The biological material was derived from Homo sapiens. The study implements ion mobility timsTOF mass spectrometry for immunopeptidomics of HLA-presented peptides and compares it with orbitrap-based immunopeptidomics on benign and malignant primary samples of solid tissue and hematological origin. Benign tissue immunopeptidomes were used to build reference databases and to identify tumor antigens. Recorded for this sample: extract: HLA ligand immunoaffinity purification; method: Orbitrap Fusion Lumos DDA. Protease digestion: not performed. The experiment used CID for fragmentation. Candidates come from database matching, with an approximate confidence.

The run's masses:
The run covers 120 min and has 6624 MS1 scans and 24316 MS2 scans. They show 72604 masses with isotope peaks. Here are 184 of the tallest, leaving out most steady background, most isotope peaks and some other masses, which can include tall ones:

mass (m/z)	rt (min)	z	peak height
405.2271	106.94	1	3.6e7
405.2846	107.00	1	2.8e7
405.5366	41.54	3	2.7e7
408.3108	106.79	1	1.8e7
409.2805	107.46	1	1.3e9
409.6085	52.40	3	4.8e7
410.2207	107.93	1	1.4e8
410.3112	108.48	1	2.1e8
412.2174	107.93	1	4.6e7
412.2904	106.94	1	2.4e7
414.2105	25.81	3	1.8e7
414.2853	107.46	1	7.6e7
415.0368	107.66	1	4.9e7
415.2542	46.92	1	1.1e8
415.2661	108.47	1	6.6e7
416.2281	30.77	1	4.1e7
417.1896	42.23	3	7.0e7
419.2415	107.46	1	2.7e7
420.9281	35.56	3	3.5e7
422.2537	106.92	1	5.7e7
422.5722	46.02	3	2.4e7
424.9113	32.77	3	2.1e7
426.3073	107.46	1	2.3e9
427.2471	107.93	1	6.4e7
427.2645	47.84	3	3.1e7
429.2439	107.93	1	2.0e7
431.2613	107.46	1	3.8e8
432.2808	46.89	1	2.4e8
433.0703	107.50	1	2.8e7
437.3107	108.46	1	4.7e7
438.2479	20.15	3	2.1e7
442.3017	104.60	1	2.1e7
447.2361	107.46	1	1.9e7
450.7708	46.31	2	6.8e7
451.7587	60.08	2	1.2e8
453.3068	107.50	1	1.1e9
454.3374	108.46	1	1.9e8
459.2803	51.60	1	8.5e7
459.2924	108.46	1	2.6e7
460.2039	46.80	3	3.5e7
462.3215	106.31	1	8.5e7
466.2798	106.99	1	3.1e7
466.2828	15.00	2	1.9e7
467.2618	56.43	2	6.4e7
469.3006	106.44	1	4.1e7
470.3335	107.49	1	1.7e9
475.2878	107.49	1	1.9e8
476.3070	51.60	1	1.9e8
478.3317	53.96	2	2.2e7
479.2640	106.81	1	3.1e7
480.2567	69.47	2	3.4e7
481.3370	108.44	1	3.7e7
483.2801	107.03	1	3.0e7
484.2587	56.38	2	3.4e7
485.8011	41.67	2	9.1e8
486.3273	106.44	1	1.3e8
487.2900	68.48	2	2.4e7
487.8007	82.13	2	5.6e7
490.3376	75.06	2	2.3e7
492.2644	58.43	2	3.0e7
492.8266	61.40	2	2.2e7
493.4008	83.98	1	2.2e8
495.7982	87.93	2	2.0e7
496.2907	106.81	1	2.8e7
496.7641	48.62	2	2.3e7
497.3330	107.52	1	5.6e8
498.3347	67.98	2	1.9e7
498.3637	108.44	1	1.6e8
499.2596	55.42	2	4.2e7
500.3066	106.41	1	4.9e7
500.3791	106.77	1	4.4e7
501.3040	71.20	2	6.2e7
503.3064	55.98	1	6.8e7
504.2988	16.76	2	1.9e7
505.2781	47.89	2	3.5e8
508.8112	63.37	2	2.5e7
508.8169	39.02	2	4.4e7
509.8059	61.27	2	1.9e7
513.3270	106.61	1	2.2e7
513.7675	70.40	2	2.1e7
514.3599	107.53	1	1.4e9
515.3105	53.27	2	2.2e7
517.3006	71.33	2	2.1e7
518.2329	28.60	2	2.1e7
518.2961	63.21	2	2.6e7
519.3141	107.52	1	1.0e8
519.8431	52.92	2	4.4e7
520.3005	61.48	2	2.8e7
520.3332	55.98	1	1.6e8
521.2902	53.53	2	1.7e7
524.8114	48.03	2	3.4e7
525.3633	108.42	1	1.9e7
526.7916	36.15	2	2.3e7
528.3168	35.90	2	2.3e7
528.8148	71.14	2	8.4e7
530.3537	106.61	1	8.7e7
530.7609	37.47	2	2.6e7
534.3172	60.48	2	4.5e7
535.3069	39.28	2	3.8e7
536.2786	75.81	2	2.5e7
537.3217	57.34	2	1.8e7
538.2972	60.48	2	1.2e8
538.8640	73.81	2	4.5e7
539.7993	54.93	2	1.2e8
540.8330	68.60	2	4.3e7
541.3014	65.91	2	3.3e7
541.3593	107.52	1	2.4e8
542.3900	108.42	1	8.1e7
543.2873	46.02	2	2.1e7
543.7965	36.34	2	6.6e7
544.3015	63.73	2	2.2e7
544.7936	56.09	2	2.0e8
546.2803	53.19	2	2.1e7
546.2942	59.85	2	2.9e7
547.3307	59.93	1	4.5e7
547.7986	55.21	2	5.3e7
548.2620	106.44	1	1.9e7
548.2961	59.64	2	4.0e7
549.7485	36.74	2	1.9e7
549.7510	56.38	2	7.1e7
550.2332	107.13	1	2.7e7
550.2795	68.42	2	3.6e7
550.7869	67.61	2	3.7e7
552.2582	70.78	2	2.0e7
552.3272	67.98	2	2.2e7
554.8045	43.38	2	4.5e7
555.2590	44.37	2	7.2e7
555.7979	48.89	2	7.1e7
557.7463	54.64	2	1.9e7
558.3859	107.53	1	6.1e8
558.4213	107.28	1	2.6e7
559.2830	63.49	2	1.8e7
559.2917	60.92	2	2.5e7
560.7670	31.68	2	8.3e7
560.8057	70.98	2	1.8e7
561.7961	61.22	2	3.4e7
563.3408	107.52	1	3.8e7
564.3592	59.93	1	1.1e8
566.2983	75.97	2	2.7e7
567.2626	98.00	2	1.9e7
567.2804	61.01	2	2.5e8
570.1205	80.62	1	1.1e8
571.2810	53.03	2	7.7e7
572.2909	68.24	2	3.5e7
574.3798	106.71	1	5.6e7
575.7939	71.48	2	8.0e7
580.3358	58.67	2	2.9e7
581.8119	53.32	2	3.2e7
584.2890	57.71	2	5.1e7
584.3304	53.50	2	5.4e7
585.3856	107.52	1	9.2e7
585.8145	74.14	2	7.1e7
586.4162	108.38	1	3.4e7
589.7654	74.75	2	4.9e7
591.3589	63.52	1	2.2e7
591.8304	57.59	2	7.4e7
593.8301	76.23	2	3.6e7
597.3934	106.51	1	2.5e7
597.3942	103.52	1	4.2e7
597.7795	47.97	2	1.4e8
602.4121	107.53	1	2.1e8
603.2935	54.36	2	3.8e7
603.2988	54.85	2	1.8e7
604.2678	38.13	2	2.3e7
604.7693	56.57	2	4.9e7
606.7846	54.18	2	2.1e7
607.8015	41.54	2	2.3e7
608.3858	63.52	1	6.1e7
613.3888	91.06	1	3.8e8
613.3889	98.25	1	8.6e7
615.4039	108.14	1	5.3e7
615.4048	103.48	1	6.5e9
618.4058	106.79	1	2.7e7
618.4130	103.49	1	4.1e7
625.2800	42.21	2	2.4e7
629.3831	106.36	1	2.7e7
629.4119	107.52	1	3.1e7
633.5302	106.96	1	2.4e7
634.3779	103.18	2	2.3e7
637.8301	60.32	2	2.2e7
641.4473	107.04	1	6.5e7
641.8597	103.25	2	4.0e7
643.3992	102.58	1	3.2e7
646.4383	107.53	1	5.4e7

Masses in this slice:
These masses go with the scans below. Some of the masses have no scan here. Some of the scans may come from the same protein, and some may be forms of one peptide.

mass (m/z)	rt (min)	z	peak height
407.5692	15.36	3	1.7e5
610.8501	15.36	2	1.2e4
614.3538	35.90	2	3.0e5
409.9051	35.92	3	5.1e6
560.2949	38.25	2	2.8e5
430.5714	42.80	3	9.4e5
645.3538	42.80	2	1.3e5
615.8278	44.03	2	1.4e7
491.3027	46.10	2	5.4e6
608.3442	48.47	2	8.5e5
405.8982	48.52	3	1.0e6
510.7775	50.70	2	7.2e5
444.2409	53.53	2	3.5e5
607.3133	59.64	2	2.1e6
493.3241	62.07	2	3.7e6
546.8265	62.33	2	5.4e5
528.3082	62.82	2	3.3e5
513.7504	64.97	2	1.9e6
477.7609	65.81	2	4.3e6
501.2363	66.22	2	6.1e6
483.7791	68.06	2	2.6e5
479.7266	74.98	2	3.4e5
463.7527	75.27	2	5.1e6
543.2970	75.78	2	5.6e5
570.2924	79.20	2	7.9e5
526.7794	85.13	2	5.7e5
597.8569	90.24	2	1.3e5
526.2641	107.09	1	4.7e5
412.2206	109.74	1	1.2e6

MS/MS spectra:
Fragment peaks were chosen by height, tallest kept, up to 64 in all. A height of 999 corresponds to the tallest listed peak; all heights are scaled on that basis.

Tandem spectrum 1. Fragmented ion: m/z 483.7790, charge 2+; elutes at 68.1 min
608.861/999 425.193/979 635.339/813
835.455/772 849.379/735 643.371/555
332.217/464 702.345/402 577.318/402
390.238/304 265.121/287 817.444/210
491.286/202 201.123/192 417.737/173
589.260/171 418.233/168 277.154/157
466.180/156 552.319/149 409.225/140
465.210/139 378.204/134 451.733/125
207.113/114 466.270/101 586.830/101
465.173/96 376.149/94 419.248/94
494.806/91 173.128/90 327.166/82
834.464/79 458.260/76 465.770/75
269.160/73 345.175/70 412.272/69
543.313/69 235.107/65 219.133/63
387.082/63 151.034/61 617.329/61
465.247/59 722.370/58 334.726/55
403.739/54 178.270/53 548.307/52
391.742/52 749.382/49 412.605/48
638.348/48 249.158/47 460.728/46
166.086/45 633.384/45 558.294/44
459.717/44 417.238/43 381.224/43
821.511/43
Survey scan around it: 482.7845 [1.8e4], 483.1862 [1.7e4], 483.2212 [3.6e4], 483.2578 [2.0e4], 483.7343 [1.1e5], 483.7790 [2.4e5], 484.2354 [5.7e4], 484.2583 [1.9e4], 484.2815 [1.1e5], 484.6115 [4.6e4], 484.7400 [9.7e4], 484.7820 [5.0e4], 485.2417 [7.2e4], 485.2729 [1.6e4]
Top hit: IYITGSSII - 98%
Annotation: y3 = 332.217; y4 = 419.248; y6 = 577.318; b2 = 277.154; b3 = 390.238; b4 = 491.286; b5 = 548.307; b6 = 635.339; b7 = 722.370; b8 = 835.455; y5-H2O = 458.260; b6-H2O = 617.329; b8-H2O = 817.444; a2 = 249.158; int GSSI = 345.175; int YIT = 378.204

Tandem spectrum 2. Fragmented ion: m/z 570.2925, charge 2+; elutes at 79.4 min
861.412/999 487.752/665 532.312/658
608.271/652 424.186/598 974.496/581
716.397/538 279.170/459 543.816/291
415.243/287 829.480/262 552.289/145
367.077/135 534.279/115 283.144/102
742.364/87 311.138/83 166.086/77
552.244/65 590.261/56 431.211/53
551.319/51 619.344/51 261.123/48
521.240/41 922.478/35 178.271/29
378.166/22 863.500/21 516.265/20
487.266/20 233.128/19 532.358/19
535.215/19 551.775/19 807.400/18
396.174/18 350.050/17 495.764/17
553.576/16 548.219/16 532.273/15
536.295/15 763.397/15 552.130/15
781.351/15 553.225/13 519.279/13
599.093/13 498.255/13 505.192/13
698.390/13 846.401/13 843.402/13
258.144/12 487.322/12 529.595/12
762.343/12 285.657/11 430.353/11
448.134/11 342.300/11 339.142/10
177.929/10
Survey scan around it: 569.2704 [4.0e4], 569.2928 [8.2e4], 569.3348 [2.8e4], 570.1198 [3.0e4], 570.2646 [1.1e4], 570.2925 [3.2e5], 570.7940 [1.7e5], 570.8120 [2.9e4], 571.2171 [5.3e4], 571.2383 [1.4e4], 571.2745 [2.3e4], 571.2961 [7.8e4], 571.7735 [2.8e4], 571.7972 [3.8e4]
Top hit: PYYPSPGVLF - 99%
Annotation: y1 = 166.086; y2 = 279.170; y5 = 532.312; y6 = 619.344; y7 = 716.397; b2 = 261.123; b3 = 424.186; b4 = 521.240; b5 = 608.271; b7 = 762.343; b8 = 861.412; b9 = 974.496; y7-H2O = 698.390; b5-H2O = 590.261; b8-H2O = 843.402; a2 = 233.128; int PSPGVL = 551.319

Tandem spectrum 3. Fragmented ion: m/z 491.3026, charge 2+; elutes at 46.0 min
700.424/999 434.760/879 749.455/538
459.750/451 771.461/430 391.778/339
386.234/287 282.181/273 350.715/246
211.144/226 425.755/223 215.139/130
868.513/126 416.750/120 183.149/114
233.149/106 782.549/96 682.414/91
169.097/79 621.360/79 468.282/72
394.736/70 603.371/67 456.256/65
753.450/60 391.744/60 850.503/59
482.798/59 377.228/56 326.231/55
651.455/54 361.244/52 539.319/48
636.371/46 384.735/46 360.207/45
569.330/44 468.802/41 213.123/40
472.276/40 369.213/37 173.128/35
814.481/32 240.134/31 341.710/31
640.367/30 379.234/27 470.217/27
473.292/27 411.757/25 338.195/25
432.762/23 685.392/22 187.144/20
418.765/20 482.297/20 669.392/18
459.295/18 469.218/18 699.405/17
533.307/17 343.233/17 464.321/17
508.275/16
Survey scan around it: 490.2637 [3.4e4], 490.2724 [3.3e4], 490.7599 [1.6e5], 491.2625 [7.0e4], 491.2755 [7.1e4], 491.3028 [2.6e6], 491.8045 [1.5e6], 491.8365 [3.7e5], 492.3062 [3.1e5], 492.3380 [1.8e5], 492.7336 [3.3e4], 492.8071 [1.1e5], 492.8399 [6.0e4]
Top hit: LPAPIEKTI - 99%
Annotation: y2 = 233.149; y3 = 361.244; y5 = 603.371; y6 = 700.424; y6++ = 350.715; y7 = 771.461; y7++ = 386.234; y8 = 868.513; y8++ = 434.760; b2 = 211.144; b3 = 282.181; b4 = 379.234; b6 = 621.360; b7 = 749.455; b8 = 850.503; b8++ = 425.755; y2-H2O = 215.139; y3-H2O = 343.233; y4-H2O = 472.276; y6-H2O = 682.414; y6-H2O++ = 341.710; y7-H2O = 753.450; y7-H2O++ = 377.228; b8-H2O++ = 416.750; a2 = 183.149; precursor-H2O++ = 482.297; int PA = 169.097; int PIEK = 468.282; int PAPIE = 508.275; int PIEKT = 569.330; int PAPIEK = 636.371

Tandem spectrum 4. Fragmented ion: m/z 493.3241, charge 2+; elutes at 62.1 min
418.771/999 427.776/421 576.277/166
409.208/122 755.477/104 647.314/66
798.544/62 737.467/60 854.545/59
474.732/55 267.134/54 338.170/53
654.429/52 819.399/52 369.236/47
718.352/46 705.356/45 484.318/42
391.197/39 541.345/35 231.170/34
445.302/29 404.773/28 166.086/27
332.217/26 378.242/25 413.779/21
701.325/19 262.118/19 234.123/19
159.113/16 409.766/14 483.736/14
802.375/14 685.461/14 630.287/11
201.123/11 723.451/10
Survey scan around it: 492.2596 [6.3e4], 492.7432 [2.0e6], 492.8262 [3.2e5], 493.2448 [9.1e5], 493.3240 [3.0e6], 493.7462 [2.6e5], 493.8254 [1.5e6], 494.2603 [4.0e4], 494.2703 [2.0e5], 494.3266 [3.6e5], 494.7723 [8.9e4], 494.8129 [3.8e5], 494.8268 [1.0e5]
Top hit: RVVSVLTVL - 99%
Annotation: y2 = 231.170; y3 = 332.217; y4 = 445.302; b5 = 541.345; b6 = 654.429; b7 = 755.477; b7++ = 378.242; b8 = 854.545; b8++ = 427.776; b7-H2O = 737.467; b7-H2O++ = 369.236; b8-H2O++ = 418.771; precursor-H2O++ = 484.318; int TV = 201.123
Probable second peptide in the scan: NFTNVAATF [z=2] - y1 = 166.086; b2 = 262.118; y2 = 267.134; y3 = 338.170; y4 = 409.208; b5 = 576.277; b6 = 647.314; b7 = 718.352; b8 = 819.399

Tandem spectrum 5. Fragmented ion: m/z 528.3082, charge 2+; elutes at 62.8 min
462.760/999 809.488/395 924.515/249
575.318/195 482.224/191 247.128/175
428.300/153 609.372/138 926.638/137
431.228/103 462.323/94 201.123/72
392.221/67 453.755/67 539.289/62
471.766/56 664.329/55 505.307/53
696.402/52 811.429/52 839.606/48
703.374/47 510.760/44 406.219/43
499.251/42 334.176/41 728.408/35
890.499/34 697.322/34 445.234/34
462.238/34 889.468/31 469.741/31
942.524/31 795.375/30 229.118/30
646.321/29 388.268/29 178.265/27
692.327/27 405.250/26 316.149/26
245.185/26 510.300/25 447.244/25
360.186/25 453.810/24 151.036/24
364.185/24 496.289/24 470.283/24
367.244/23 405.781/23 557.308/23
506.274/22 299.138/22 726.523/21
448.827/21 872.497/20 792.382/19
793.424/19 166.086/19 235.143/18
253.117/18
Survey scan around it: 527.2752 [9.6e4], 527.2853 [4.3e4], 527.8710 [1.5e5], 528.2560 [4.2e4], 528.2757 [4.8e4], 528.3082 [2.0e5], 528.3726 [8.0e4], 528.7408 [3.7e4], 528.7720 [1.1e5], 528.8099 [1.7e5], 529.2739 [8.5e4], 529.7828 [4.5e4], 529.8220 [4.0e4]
Top hit: LPRLESLDI - 95%
Annotation: y2 = 247.128; y4 = 447.244; y8 = 942.524; y8++ = 471.766; b3 = 367.244; b5 = 609.372; b6 = 696.402; b7 = 809.488; b7++ = 405.250; b8 = 924.515; b8++ = 462.760; y2-H2O = 229.118; b4-H2O = 462.323; b8-H2O++ = 453.755; int SL = 201.123; int SLD = 316.149; int PRLE = 496.289

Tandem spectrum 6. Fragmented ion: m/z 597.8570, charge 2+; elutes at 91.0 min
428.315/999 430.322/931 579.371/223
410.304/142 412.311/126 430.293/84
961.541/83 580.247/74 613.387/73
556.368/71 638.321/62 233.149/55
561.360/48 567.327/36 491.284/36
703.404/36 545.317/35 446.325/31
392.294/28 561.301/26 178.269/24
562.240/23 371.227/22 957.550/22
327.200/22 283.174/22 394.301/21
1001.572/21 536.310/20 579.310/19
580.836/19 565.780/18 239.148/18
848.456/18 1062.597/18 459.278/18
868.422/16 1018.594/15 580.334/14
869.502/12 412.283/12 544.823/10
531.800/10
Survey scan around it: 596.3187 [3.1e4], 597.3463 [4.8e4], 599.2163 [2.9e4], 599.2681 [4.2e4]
Top hit: none found

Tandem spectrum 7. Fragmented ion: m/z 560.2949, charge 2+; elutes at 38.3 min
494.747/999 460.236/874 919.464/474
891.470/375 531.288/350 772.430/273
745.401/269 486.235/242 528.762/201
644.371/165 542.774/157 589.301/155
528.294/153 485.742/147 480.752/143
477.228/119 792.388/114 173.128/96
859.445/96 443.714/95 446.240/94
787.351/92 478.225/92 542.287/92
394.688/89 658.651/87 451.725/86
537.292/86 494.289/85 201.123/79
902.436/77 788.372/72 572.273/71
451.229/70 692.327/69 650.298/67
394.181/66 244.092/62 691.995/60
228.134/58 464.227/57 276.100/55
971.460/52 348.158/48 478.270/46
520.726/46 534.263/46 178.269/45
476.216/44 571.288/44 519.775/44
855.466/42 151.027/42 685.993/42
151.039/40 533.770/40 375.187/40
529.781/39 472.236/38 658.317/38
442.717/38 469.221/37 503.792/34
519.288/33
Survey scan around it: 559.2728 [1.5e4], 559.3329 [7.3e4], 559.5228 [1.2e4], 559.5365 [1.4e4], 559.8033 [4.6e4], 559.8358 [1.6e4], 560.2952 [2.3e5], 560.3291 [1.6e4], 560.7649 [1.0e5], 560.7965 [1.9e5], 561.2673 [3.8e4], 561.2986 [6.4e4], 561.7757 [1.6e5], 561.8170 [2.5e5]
Top hit: TVM[Oxidation]QLRNEL - 99%
Annotation: y3 = 375.187; y4 = 531.288; y5 = 644.371; y6 = 772.430; y7 = 919.464; y7++ = 460.236; b2 = 201.123; b3 = 348.158; b4 = 476.216; b5 = 589.301; b6 = 745.401; b7 = 859.445; b8++ = 494.747; y7-CH4SO = 855.466; y7-NH3 = 902.436; y7-H2O++ = 451.229; y7-NH3++ = 451.725; b5-H2O = 571.288; b5-NH3 = 572.273; b8-NH3 = 971.460; b8-H2O++ = 485.742; b8-NH3++ = 486.235; a2 = 173.128; precursor-CH4SO++ = 528.294; int NE = 244.092; int M[Oxidation]Q = 276.100

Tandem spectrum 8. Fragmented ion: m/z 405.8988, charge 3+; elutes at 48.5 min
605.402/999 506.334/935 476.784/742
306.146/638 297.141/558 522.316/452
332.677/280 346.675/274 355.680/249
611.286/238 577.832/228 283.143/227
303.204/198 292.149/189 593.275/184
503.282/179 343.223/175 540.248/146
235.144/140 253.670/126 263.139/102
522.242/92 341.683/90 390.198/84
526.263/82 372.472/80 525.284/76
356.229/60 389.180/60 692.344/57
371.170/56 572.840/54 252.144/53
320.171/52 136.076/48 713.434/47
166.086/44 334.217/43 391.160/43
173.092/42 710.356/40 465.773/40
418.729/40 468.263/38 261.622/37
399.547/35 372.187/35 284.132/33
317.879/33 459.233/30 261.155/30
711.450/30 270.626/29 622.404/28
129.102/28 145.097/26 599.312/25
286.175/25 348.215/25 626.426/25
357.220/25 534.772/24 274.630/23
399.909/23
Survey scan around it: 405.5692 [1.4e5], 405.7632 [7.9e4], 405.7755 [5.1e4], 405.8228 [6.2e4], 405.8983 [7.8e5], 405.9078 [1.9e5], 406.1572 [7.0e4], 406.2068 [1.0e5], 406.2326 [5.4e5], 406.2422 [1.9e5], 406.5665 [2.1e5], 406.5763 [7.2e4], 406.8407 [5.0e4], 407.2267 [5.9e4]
Top hit: KYM[Oxidation]TAVVKLF - 90%
Annotation: y1 = 166.086; y4 = 506.334; y4++ = 253.670; y5 = 605.402; y5++ = 303.204; b4 = 540.248; b4++ = 270.626; b5 = 611.286; b5++ = 306.146; b6 = 710.356; b6++ = 355.680; b4-H2O = 522.242; b4-H2O++ = 261.622; b5-H2O = 593.275; b5-H2O++ = 297.141; b6-H2O = 692.344; b6-H2O++ = 346.675; immonium Y = 136.076
Probable second peptide in the scan: ATLKWILENK [z=3] - b2 = 173.092; y2 = 261.155; b3 = 286.175; y3 = 390.198; y4 = 503.282; b6 = 713.434

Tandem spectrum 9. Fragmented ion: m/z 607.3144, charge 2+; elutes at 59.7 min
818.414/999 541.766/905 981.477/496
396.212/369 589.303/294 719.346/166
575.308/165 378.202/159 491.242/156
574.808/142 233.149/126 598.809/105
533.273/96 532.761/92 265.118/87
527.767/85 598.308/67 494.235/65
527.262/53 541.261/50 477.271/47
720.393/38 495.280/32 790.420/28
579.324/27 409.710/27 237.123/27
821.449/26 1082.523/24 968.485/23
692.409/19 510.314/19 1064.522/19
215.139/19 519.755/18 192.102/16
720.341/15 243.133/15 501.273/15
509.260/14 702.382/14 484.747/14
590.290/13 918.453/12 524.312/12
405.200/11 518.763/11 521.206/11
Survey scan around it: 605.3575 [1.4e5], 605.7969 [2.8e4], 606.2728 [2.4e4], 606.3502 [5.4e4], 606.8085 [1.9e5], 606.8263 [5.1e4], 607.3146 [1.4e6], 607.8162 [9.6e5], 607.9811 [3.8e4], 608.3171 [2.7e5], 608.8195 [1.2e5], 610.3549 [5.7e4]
Top hit: [Gln->pyro-Glu]-QPREPQVYTL - 99%
Annotation: y2 = 233.149; y3 = 396.212; y4 = 495.280; y6 = 720.393; b4 = 494.235; b6 = 719.346; b7 = 818.414; b7++ = 409.710; b8 = 981.477; b8++ = 491.242; b9 = 1082.523; b9++ = 541.766; y2-H2O = 215.139; y3-H2O = 378.202; y4-H2O = 477.271; y6-H2O = 702.382; b9-H2O = 1064.522; b9-H2O++ = 532.761; a7 = 790.420; precursor-H2O++ = 598.308; int YT-CO = 237.123; int YT = 265.118
Probable second peptide in the scan: FPM[Oxidation]EIRQYL [z=2] - b4 = 521.206; y4 = 579.324; y5 = 692.409; y6 = 821.449; b7 = 918.453; y7 = 968.485

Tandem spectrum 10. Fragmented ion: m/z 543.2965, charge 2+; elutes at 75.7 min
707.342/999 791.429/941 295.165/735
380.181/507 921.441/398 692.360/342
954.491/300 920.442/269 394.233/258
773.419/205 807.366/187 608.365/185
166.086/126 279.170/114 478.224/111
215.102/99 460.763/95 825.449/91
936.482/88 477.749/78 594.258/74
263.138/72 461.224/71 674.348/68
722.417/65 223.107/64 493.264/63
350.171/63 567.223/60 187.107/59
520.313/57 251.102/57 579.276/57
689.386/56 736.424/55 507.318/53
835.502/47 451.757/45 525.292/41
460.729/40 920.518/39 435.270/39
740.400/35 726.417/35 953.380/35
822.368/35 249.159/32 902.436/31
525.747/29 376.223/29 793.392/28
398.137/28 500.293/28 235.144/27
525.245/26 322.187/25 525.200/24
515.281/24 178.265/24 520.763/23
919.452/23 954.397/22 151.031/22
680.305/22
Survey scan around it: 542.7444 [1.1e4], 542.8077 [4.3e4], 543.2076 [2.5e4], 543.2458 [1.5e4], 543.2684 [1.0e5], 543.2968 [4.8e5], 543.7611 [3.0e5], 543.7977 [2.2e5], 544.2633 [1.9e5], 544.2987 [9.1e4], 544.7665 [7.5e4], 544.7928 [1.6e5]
Top hit: SYVQTLVYI - 99%
Annotation: y2 = 295.165; y3 = 394.233; y4 = 507.318; y5 = 608.365; y6 = 736.424; b2 = 251.102; b3 = 350.171; b4 = 478.224; b5 = 579.276; b6 = 692.360; b7 = 791.429; b8 = 954.491; y3-H2O = 376.223; b6-H2O = 674.348; b7-H2O = 773.419; b8-H2O = 936.482; a2 = 223.107; int YV-CO = 235.144; int YV = 263.138
Probable second peptide in the scan: SYM[Oxidation]PVIDVF [z=2] - y1 = 166.086; y3 = 380.181; b3 = 398.137; y4 = 493.264; b5 = 594.258; y6 = 689.386; b6 = 707.342; b7 = 822.368; b8 = 921.441

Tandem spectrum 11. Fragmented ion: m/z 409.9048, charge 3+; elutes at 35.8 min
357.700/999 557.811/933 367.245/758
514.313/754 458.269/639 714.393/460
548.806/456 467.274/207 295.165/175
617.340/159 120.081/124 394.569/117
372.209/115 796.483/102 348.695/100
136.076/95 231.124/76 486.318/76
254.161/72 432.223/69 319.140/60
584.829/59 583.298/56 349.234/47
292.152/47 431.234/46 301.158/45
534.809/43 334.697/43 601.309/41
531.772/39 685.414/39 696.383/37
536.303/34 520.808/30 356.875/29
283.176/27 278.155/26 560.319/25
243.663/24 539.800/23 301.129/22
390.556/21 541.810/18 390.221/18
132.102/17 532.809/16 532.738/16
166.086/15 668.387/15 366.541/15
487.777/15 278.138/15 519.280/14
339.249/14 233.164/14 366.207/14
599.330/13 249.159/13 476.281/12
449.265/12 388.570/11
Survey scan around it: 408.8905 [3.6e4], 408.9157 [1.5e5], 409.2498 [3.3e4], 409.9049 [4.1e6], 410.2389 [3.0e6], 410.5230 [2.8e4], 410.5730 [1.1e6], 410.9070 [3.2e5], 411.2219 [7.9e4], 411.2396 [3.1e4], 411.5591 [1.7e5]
Top hit: RPIFPGKHYL - 99%
Annotation: y1 = 132.102; y2 = 295.165; y3 = 432.223; y4 = 560.319; y5 = 617.340; y6 = 714.393; y6++ = 357.700; y7++ = 431.234; y8++ = 487.777; y9++ = 536.303; b2 = 254.161; b3 = 367.245; b4 = 514.313; b6 = 668.387; b6++ = 334.697; b7 = 796.483; b8++ = 467.274; b9++ = 548.806; b3-H2O = 349.234; b8-H2O++ = 458.269; b9-H2O++ = 539.800; a3 = 339.249; a4 = 486.318; int PGK = 283.176; int HY = 301.129; int PGKHY = 583.298; immonium F = 120.081; immonium Y = 136.076

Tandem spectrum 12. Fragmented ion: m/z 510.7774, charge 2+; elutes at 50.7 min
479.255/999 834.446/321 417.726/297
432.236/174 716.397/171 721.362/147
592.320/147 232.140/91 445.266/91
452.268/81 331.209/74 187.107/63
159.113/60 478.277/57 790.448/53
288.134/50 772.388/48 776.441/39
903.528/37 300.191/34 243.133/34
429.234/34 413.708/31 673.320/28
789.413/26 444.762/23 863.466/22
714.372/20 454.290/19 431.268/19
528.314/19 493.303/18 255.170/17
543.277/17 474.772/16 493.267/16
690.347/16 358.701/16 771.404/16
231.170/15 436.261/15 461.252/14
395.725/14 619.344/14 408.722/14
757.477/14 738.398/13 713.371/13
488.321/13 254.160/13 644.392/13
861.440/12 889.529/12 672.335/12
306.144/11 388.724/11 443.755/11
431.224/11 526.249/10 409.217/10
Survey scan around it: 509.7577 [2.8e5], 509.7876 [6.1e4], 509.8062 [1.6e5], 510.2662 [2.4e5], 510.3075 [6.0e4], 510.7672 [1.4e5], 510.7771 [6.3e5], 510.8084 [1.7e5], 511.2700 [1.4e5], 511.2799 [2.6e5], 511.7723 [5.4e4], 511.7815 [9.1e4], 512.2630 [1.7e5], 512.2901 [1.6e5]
Top hit: SVLENFVGR - 99%
Annotation: y2 = 232.140; y3 = 331.209; y4 = 478.277; y5 = 592.320; y6 = 721.362; y7 = 834.446; y7++ = 417.726; b2 = 187.107; b3 = 300.191; b4 = 429.234; b5 = 543.277; b6 = 690.347; b7 = 789.413; y4-NH3 = 461.252; y7-H2O++ = 408.722; y7-NH3++ = 409.217; b5-NH3 = 526.249; b6-H2O = 672.335; b6-NH3 = 673.320; b7-H2O = 771.404; b7-NH3 = 772.388; a2 = 159.113; int LE = 243.133

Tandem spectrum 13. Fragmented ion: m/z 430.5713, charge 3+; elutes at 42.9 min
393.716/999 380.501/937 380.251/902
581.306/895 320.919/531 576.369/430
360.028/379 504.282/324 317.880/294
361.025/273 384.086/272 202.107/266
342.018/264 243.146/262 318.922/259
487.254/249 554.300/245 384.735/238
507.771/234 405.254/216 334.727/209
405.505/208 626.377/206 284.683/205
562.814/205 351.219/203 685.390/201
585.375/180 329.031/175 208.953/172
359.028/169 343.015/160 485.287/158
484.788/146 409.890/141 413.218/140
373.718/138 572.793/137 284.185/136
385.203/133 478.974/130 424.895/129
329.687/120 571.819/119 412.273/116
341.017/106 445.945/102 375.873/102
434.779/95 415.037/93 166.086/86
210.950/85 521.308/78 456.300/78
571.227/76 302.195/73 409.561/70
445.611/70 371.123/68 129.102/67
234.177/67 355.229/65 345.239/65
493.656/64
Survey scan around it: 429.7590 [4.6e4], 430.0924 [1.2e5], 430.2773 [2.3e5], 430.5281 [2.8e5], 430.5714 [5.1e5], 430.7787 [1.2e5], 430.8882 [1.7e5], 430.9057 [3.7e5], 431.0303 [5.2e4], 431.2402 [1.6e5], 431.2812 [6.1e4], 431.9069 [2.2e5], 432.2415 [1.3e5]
Top hit: KFLDAGHKLNF - 99%
Annotation: y1 = 166.086; y4 = 521.308; y5++ = 329.687; y7++ = 393.716; y9++ = 507.771; y10++ = 581.306; b4 = 504.282; b7++ = 385.203; b10++ = 562.814; y10-NH3++ = 572.793; b4-NH3 = 487.254; b10-NH3++ = 554.300; precursor-NH3+++ = 424.895

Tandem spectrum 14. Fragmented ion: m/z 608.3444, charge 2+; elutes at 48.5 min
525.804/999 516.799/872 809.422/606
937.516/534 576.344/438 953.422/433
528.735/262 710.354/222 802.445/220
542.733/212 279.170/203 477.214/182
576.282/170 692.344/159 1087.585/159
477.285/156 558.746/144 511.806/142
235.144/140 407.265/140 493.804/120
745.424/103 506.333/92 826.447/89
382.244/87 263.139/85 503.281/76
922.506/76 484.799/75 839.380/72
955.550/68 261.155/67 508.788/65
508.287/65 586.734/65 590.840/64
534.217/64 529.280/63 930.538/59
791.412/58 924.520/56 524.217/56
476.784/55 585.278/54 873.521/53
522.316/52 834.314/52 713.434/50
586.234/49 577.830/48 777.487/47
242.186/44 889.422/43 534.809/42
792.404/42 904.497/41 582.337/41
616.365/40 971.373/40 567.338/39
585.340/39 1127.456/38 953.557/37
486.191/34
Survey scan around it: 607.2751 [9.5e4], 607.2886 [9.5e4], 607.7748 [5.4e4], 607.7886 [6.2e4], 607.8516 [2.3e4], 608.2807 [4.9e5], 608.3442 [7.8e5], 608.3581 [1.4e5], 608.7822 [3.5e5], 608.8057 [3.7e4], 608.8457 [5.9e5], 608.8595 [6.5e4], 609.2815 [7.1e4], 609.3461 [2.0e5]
Top hit: KYM[Oxidation]TAVVKLF - 99%
Annotation: y2 = 279.170; y3 = 407.265; y4 = 506.333; y7 = 777.487; y8 = 924.520; y9 = 1087.585; b6 = 710.354; b7 = 809.422; b8 = 937.516; b9++ = 525.804; b6-H2O = 692.344; b7-CH4SO = 745.424; b7-H2O = 791.412; b8-CH4SO = 873.521; b9-H2O++ = 516.799; precursor-CH4SO++ = 576.344; int KL = 242.186

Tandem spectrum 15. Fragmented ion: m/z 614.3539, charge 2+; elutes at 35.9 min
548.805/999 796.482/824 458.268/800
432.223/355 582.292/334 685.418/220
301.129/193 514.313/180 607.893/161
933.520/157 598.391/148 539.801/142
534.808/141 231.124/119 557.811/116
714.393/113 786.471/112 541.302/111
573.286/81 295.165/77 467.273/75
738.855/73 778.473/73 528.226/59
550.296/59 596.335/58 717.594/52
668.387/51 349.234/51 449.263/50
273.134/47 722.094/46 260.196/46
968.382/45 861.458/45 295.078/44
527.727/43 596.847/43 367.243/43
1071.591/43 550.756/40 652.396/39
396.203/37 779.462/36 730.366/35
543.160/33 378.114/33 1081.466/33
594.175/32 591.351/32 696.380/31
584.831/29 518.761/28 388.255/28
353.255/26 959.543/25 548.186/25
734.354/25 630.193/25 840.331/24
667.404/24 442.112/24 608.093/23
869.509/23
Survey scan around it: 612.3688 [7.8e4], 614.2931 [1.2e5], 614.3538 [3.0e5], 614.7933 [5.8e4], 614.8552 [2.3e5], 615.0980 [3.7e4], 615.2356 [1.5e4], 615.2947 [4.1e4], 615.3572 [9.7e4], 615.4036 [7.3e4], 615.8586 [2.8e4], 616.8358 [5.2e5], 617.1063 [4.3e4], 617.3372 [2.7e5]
The same neutral mass as scan 11, at another charge and at about the same time. The peaks in common include that scan's b4, b6, b7, b8++, b9++, y2, y3 and y6.
Top hit: RPIFPGKHYL - 99%
Annotation: y2 = 295.165; y3 = 432.223; y6 = 714.393; y7 = 861.458; y9 = 1071.591; b3 = 367.243; b4 = 514.313; b6 = 668.387; b7 = 796.482; b8++ = 467.273; b9++ = 548.805; b3-H2O = 349.234; b7-H2O = 778.473; b7-NH3 = 779.462; b8-H2O++ = 458.268; b9-H2O++ = 539.801; int HY-CO = 273.134; int HY = 301.129

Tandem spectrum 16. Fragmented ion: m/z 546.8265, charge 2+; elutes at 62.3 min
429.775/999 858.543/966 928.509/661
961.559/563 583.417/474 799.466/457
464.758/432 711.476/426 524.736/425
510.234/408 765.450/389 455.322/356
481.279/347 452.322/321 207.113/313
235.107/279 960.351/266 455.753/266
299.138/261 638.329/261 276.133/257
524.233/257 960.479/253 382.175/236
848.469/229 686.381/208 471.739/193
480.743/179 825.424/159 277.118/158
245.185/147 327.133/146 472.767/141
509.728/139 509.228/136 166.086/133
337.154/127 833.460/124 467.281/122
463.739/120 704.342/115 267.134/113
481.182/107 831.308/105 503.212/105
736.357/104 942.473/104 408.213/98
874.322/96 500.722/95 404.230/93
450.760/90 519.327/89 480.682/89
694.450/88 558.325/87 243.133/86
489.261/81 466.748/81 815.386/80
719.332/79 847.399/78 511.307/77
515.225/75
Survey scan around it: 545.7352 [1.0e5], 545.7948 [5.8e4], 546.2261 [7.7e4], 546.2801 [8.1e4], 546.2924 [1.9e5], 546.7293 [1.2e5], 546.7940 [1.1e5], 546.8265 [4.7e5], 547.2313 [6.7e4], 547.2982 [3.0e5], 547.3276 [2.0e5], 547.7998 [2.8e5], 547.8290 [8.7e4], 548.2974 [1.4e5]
Top hit: AYFQKPLLL - 99%
Annotation: y2 = 245.185; y4 = 455.322; y5 = 583.417; y6 = 711.476; y7 = 858.543; y7++ = 429.775; y8++ = 511.307; b2 = 235.107; b3 = 382.175; b4 = 510.234; b5 = 638.329; b7 = 848.469; b8++ = 481.279; y6-NH3 = 694.450; b8-NH3++ = 472.767; a2 = 207.113; int FQ = 276.133; int FQK = 404.230; int KPLL = 452.322

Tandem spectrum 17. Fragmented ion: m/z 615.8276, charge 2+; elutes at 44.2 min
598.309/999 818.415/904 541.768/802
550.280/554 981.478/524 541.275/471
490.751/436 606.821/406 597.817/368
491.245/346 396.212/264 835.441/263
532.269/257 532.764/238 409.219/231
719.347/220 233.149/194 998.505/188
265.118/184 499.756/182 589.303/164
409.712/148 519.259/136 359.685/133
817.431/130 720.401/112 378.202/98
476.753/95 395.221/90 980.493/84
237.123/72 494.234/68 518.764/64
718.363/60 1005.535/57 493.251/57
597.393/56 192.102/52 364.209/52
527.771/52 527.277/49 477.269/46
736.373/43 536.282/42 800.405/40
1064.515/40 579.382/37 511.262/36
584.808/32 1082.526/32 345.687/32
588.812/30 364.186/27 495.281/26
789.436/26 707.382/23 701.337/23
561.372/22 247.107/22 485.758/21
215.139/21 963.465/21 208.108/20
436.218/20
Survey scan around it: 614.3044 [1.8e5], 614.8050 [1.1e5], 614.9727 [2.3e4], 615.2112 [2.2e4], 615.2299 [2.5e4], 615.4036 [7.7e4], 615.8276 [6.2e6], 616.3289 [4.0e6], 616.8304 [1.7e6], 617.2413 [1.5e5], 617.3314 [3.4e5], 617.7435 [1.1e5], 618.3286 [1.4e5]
Against scan 9, this peptide measures about 17.03 Da heavier. Shared peaks include scan 9's y2, y3 and y4. Shifted by that mass, divided by the ion's charge: scan 9's b4 to 511.262, b6 to 736.373, b7 to 835.441, b8 to 998.505, b8++ to 499.756.
Top hit: QPREPQVYTL - 99%
Annotation: y2 = 233.149; y3 = 396.212; y4 = 495.281; y8 = 1005.535; b4 = 511.262; b6 = 736.373; b7 = 835.441; b8 = 998.505; b8++ = 499.756; b9++ = 550.280; y2-H2O = 215.139; y3-H2O = 378.202; y4-H2O = 477.269; b2-H2O = 208.108; b3-H2O = 364.209; b4-H2O = 493.251; b4-NH3 = 494.234; b6-H2O = 718.363; b6-NH3 = 719.347; b6-H2O++ = 359.685; b7-H2O = 817.431; b7-NH3 = 818.415; b7-H2O++ = 409.219; b7-NH3++ = 409.712; b8-H2O = 980.493; b8-NH3 = 981.478; b8-H2O++ = 490.751; b8-NH3++ = 491.245; b9-NH3 = 1082.526; b9-H2O++ = 541.275; b9-NH3++ = 541.768; precursor-H2O++ = 606.821; int YT-CO = 237.123; int YT-H2O = 247.107; int YT = 265.118; int VYT = 364.186; int PREPQV = 707.382

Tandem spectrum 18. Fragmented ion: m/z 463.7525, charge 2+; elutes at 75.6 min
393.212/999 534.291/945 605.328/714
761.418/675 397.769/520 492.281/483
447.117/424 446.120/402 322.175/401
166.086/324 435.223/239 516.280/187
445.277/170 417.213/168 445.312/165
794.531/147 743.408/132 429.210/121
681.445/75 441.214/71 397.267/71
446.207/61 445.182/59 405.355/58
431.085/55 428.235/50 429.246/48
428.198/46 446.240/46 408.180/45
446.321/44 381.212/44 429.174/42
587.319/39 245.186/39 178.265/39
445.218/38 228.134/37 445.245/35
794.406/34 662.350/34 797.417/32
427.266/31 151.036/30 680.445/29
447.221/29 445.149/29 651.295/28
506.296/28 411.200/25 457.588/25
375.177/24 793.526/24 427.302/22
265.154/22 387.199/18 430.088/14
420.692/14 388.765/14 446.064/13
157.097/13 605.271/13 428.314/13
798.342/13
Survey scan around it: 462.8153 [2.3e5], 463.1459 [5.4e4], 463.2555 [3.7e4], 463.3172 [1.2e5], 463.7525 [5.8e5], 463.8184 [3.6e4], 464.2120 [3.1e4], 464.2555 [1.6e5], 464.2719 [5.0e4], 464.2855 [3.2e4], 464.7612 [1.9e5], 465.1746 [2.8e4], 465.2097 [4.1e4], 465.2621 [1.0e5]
Top hit: AYSIVAGVF - 99%
Annotation: y1 = 166.086; y2 = 265.154; y3 = 322.175; y4 = 393.212; y5 = 492.281; b4 = 435.223; b5 = 534.291; b6 = 605.328; b7 = 662.350; b8 = 761.418; b4-H2O = 417.213; b5-H2O = 516.280; b6-H2O = 587.319; b8-H2O = 743.408; a5 = 506.296; int GV = 157.097; int VAG = 228.134

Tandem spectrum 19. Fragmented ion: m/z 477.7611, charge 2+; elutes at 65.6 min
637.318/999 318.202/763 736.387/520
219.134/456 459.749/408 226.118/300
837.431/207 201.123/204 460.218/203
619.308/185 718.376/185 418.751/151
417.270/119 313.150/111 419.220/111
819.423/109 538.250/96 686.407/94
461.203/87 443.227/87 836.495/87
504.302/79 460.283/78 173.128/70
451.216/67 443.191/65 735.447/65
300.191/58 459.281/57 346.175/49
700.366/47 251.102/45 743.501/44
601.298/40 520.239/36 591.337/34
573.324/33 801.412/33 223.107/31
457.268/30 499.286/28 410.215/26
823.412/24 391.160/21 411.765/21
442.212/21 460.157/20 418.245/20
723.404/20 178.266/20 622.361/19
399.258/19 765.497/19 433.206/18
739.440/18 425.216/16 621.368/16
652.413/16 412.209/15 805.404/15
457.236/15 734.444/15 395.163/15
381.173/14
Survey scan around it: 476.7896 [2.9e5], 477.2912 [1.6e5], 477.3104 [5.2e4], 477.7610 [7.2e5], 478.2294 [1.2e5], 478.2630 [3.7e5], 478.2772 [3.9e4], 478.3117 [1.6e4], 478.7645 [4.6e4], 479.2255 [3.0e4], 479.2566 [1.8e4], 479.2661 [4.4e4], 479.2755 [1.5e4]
Top hit: YSLSSVVTV - 99%
Annotation: y2 = 219.134; y3 = 318.202; y4 = 417.270; y5 = 504.302; y6 = 591.337; b2 = 251.102; b4 = 451.216; b5 = 538.250; b6 = 637.318; b7 = 736.387; b8 = 837.431; y2-H2O = 201.123; y3-H2O = 300.191; y4-H2O = 399.258; y6-H2O = 573.324; y7-H2O = 686.407; b3-H2O = 346.175; b4-H2O = 433.206; b5-H2O = 520.239; b6-H2O = 619.308; b7-H2O = 718.376; b8-H2O = 819.423; a2 = 223.107

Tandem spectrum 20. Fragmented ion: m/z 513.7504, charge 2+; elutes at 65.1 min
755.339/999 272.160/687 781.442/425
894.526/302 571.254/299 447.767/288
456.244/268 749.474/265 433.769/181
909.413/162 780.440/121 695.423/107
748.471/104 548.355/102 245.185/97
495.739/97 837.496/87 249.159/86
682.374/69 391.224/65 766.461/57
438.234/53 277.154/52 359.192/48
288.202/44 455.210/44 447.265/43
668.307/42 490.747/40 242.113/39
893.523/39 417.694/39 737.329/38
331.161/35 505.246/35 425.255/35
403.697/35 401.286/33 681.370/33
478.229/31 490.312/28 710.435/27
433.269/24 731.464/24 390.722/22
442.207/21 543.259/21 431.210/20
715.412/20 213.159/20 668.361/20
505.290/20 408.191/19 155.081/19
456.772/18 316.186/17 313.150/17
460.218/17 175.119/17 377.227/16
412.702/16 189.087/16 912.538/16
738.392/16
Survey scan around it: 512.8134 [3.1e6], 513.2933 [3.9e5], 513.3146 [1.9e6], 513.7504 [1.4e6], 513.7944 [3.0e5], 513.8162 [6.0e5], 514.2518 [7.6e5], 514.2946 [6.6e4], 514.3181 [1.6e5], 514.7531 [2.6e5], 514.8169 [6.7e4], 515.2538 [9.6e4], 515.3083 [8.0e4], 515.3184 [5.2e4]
Top hit: FPYYPSPGV - 98%
Annotation: y3 = 272.160; y4 = 359.192; y5 = 456.244; b3 = 408.191; b4 = 571.254; b5 = 668.307; b6 = 755.339; b8 = 909.413; y5-H2O = 438.234; b6-H2O = 737.329; a4 = 543.259; int PG = 155.081; int SPG = 242.113
Probable second peptide in the scan: STAAFFLLR [z=2] - y1 = 175.119; b2 = 189.087; y2 = 288.202; b4 = 331.161; y3 = 401.286; b5 = 478.229; y4 = 548.355; y5 = 695.423; y6 = 766.461; y7 = 837.496

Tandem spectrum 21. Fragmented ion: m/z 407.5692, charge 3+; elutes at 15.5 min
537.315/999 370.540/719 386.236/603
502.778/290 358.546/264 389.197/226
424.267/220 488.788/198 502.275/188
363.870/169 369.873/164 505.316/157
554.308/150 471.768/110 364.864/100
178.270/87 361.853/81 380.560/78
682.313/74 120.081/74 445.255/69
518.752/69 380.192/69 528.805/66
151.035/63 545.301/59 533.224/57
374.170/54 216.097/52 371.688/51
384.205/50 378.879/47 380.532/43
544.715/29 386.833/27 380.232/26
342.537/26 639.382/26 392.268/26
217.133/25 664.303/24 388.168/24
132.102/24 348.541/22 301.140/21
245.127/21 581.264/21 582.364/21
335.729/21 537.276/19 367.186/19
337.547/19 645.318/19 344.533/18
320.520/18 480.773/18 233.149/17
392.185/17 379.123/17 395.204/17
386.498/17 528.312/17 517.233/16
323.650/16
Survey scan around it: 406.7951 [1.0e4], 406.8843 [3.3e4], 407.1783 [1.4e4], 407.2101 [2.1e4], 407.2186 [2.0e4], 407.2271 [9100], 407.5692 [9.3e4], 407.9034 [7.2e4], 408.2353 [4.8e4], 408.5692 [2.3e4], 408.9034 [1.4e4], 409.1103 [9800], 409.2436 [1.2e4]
Top hit: FPEKRRM[Oxidation]KL - 99%
Annotation: y1 = 132.102; y6++ = 424.267; y7++ = 488.788; y8++ = 537.315; y8+++ = 358.546; b2 = 245.127; b3 = 374.170; b8++ = 545.301; y6-CH4SO++ = 392.268; y8-CH4SO++ = 505.316; y8-H2O++ = 528.312; y8-NH3++ = 528.805; a2 = 217.133; precursor-CH4SO+++ = 386.236; immonium F = 120.081

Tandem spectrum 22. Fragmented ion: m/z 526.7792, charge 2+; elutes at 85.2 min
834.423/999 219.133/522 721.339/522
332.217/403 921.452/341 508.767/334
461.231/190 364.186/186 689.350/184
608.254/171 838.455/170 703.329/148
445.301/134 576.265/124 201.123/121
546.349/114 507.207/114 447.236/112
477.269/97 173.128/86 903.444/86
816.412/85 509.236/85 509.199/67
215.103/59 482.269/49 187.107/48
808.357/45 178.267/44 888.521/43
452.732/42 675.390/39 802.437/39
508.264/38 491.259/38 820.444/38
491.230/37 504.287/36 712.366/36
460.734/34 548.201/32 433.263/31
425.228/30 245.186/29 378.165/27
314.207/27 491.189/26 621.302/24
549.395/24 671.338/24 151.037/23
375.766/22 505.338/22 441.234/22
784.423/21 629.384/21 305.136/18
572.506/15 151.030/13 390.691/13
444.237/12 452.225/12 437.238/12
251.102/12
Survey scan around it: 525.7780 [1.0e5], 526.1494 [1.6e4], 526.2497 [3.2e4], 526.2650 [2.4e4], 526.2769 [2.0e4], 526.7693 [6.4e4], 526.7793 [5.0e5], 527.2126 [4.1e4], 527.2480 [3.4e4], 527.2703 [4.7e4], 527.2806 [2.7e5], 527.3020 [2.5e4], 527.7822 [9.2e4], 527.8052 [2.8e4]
Top hit: DVYETIISI - 99%
Annotation: y2 = 219.133; y3 = 332.217; y4 = 445.301; y5 = 546.349; y6 = 675.390; y7 = 838.455; b2 = 215.103; b3 = 378.165; b4 = 507.207; b5 = 608.254; b6 = 721.339; b7 = 834.423; b8 = 921.452; y2-H2O = 201.123; y3-H2O = 314.207; y7-H2O = 820.444; b6-H2O = 703.329; b7-H2O = 816.412; b8-H2O = 903.444; a2 = 187.107

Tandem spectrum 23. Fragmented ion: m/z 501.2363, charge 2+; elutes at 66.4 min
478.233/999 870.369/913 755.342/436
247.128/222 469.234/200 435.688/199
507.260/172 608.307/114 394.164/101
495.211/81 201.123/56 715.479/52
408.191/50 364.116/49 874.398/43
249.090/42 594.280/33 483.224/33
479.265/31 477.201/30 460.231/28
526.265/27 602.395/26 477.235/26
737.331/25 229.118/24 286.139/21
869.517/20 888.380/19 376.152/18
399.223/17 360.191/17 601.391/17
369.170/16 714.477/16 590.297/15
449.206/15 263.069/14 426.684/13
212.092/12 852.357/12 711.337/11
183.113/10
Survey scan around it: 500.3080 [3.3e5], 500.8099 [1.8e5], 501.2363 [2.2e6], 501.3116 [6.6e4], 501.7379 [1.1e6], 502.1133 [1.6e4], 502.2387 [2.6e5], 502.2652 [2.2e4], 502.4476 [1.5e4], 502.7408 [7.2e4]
Top hit: FPYVTM[Oxidation]DI - 98%
Annotation: y2 = 247.128; y3 = 394.164; y4 = 495.211; y5 = 594.280; b3 = 408.191; b4 = 507.260; b5 = 608.307; b6 = 755.342; b7 = 870.369; y2-H2O = 229.118; y3-H2O = 376.152; y4-H2O = 477.201; b5-H2O = 590.297; b6-H2O = 737.331; b7-H2O = 852.357; a4 = 479.265; precursor-CH4SO++ = 469.234; int VT-H2O = 183.113; int VT = 201.123; int TM[Oxidation] = 249.090; int M[Oxidation]D = 263.069; int PYV = 360.191; int TM[Oxidation]D = 364.116

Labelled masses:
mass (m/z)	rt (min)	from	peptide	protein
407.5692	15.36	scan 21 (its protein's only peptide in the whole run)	FPEKRRM[Oxidation]KL	MOV10 (rests on one peptide)
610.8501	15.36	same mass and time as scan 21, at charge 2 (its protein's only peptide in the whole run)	FPEKRRM[Oxidation]KL	MOV10 (rests on one peptide)
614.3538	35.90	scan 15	RPIFPGKHYL	MAPK1 (or a close relative)
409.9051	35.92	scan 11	RPIFPGKHYL	MAPK1 (or a close relative)
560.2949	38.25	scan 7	TVM[Oxidation]QLRNEL	NAV2
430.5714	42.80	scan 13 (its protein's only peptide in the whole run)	KFLDAGHKLNF	PDIA3 (rests on one peptide)
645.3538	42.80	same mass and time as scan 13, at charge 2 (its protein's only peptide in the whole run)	KFLDAGHKLNF	PDIA3 (rests on one peptide)
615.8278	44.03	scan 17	QPREPQVYTL	Immunoglobulin gamma-1 heavy chain (P0DOX5) (or a close relative)
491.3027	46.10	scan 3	LPAPIEKTI	Immunoglobulin gamma-1 heavy chain (P0DOX5) (or a close relative)
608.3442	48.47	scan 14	KYM[Oxidation]TAVVKLF	CYBA
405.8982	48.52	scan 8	KYM[Oxidation]TAVVKLF	CYBA
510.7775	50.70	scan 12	SVLENFVGR	DNM2 (or a close relative)
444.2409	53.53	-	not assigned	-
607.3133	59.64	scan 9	[Gln->pyro-Glu]-QPREPQVYTL	Immunoglobulin gamma-1 heavy chain (P0DOX5) (or a close relative)
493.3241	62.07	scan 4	RVVSVLTVL	Immunoglobulin gamma-1 heavy chain (P0DOX5) (or a close relative)
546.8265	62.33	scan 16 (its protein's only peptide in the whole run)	AYFQKPLLL	AGXT2 (rests on one peptide)
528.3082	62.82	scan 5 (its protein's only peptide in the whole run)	LPRLESLDI	ZYG11A (or a close relative) (rests on one peptide)
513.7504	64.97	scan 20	FPYYPSPGV	HP1BP3
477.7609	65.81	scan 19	YSLSSVVTV	Immunoglobulin gamma-1 heavy chain (P0DOX5) (or a close relative)
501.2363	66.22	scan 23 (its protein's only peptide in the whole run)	FPYVTM[Oxidation]DI	SEC63 (rests on one peptide)
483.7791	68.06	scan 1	IYITGSSII	ATP6V0B
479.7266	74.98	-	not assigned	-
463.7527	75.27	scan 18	AYSIVAGVF	CYBA
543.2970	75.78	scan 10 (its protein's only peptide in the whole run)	SYVQTLVYI	TAP2 (rests on one peptide)
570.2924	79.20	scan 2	PYYPSPGVLF	HP1BP3
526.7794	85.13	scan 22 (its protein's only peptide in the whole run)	DVYETIISI	ZNF407 (rests on one peptide)
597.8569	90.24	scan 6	not assigned	-
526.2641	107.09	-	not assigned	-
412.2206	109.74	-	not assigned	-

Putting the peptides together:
- Scans 2 and 20: 2 peptides of Heterochromatin protein 1-binding protein 3 (HP1BP3, Q5SSJ5). These scans cover residues 413-423 of its 553 residues.
- Scans 3, 4, 9, 17 and 19: 4 peptides of Immunoglobulin gamma-1 heavy chain (P0DOX5). These scans cover residues 182-190, 303-311, 330-338 and 344-353 of its 449 residues. Each could also come from a close relative.
- Scans 8, 14 and 18: 2 peptides of Cytochrome b-245 light chain (CYBA, P13498). These scans cover residues 40-48 and 71-80 of its 195 residues.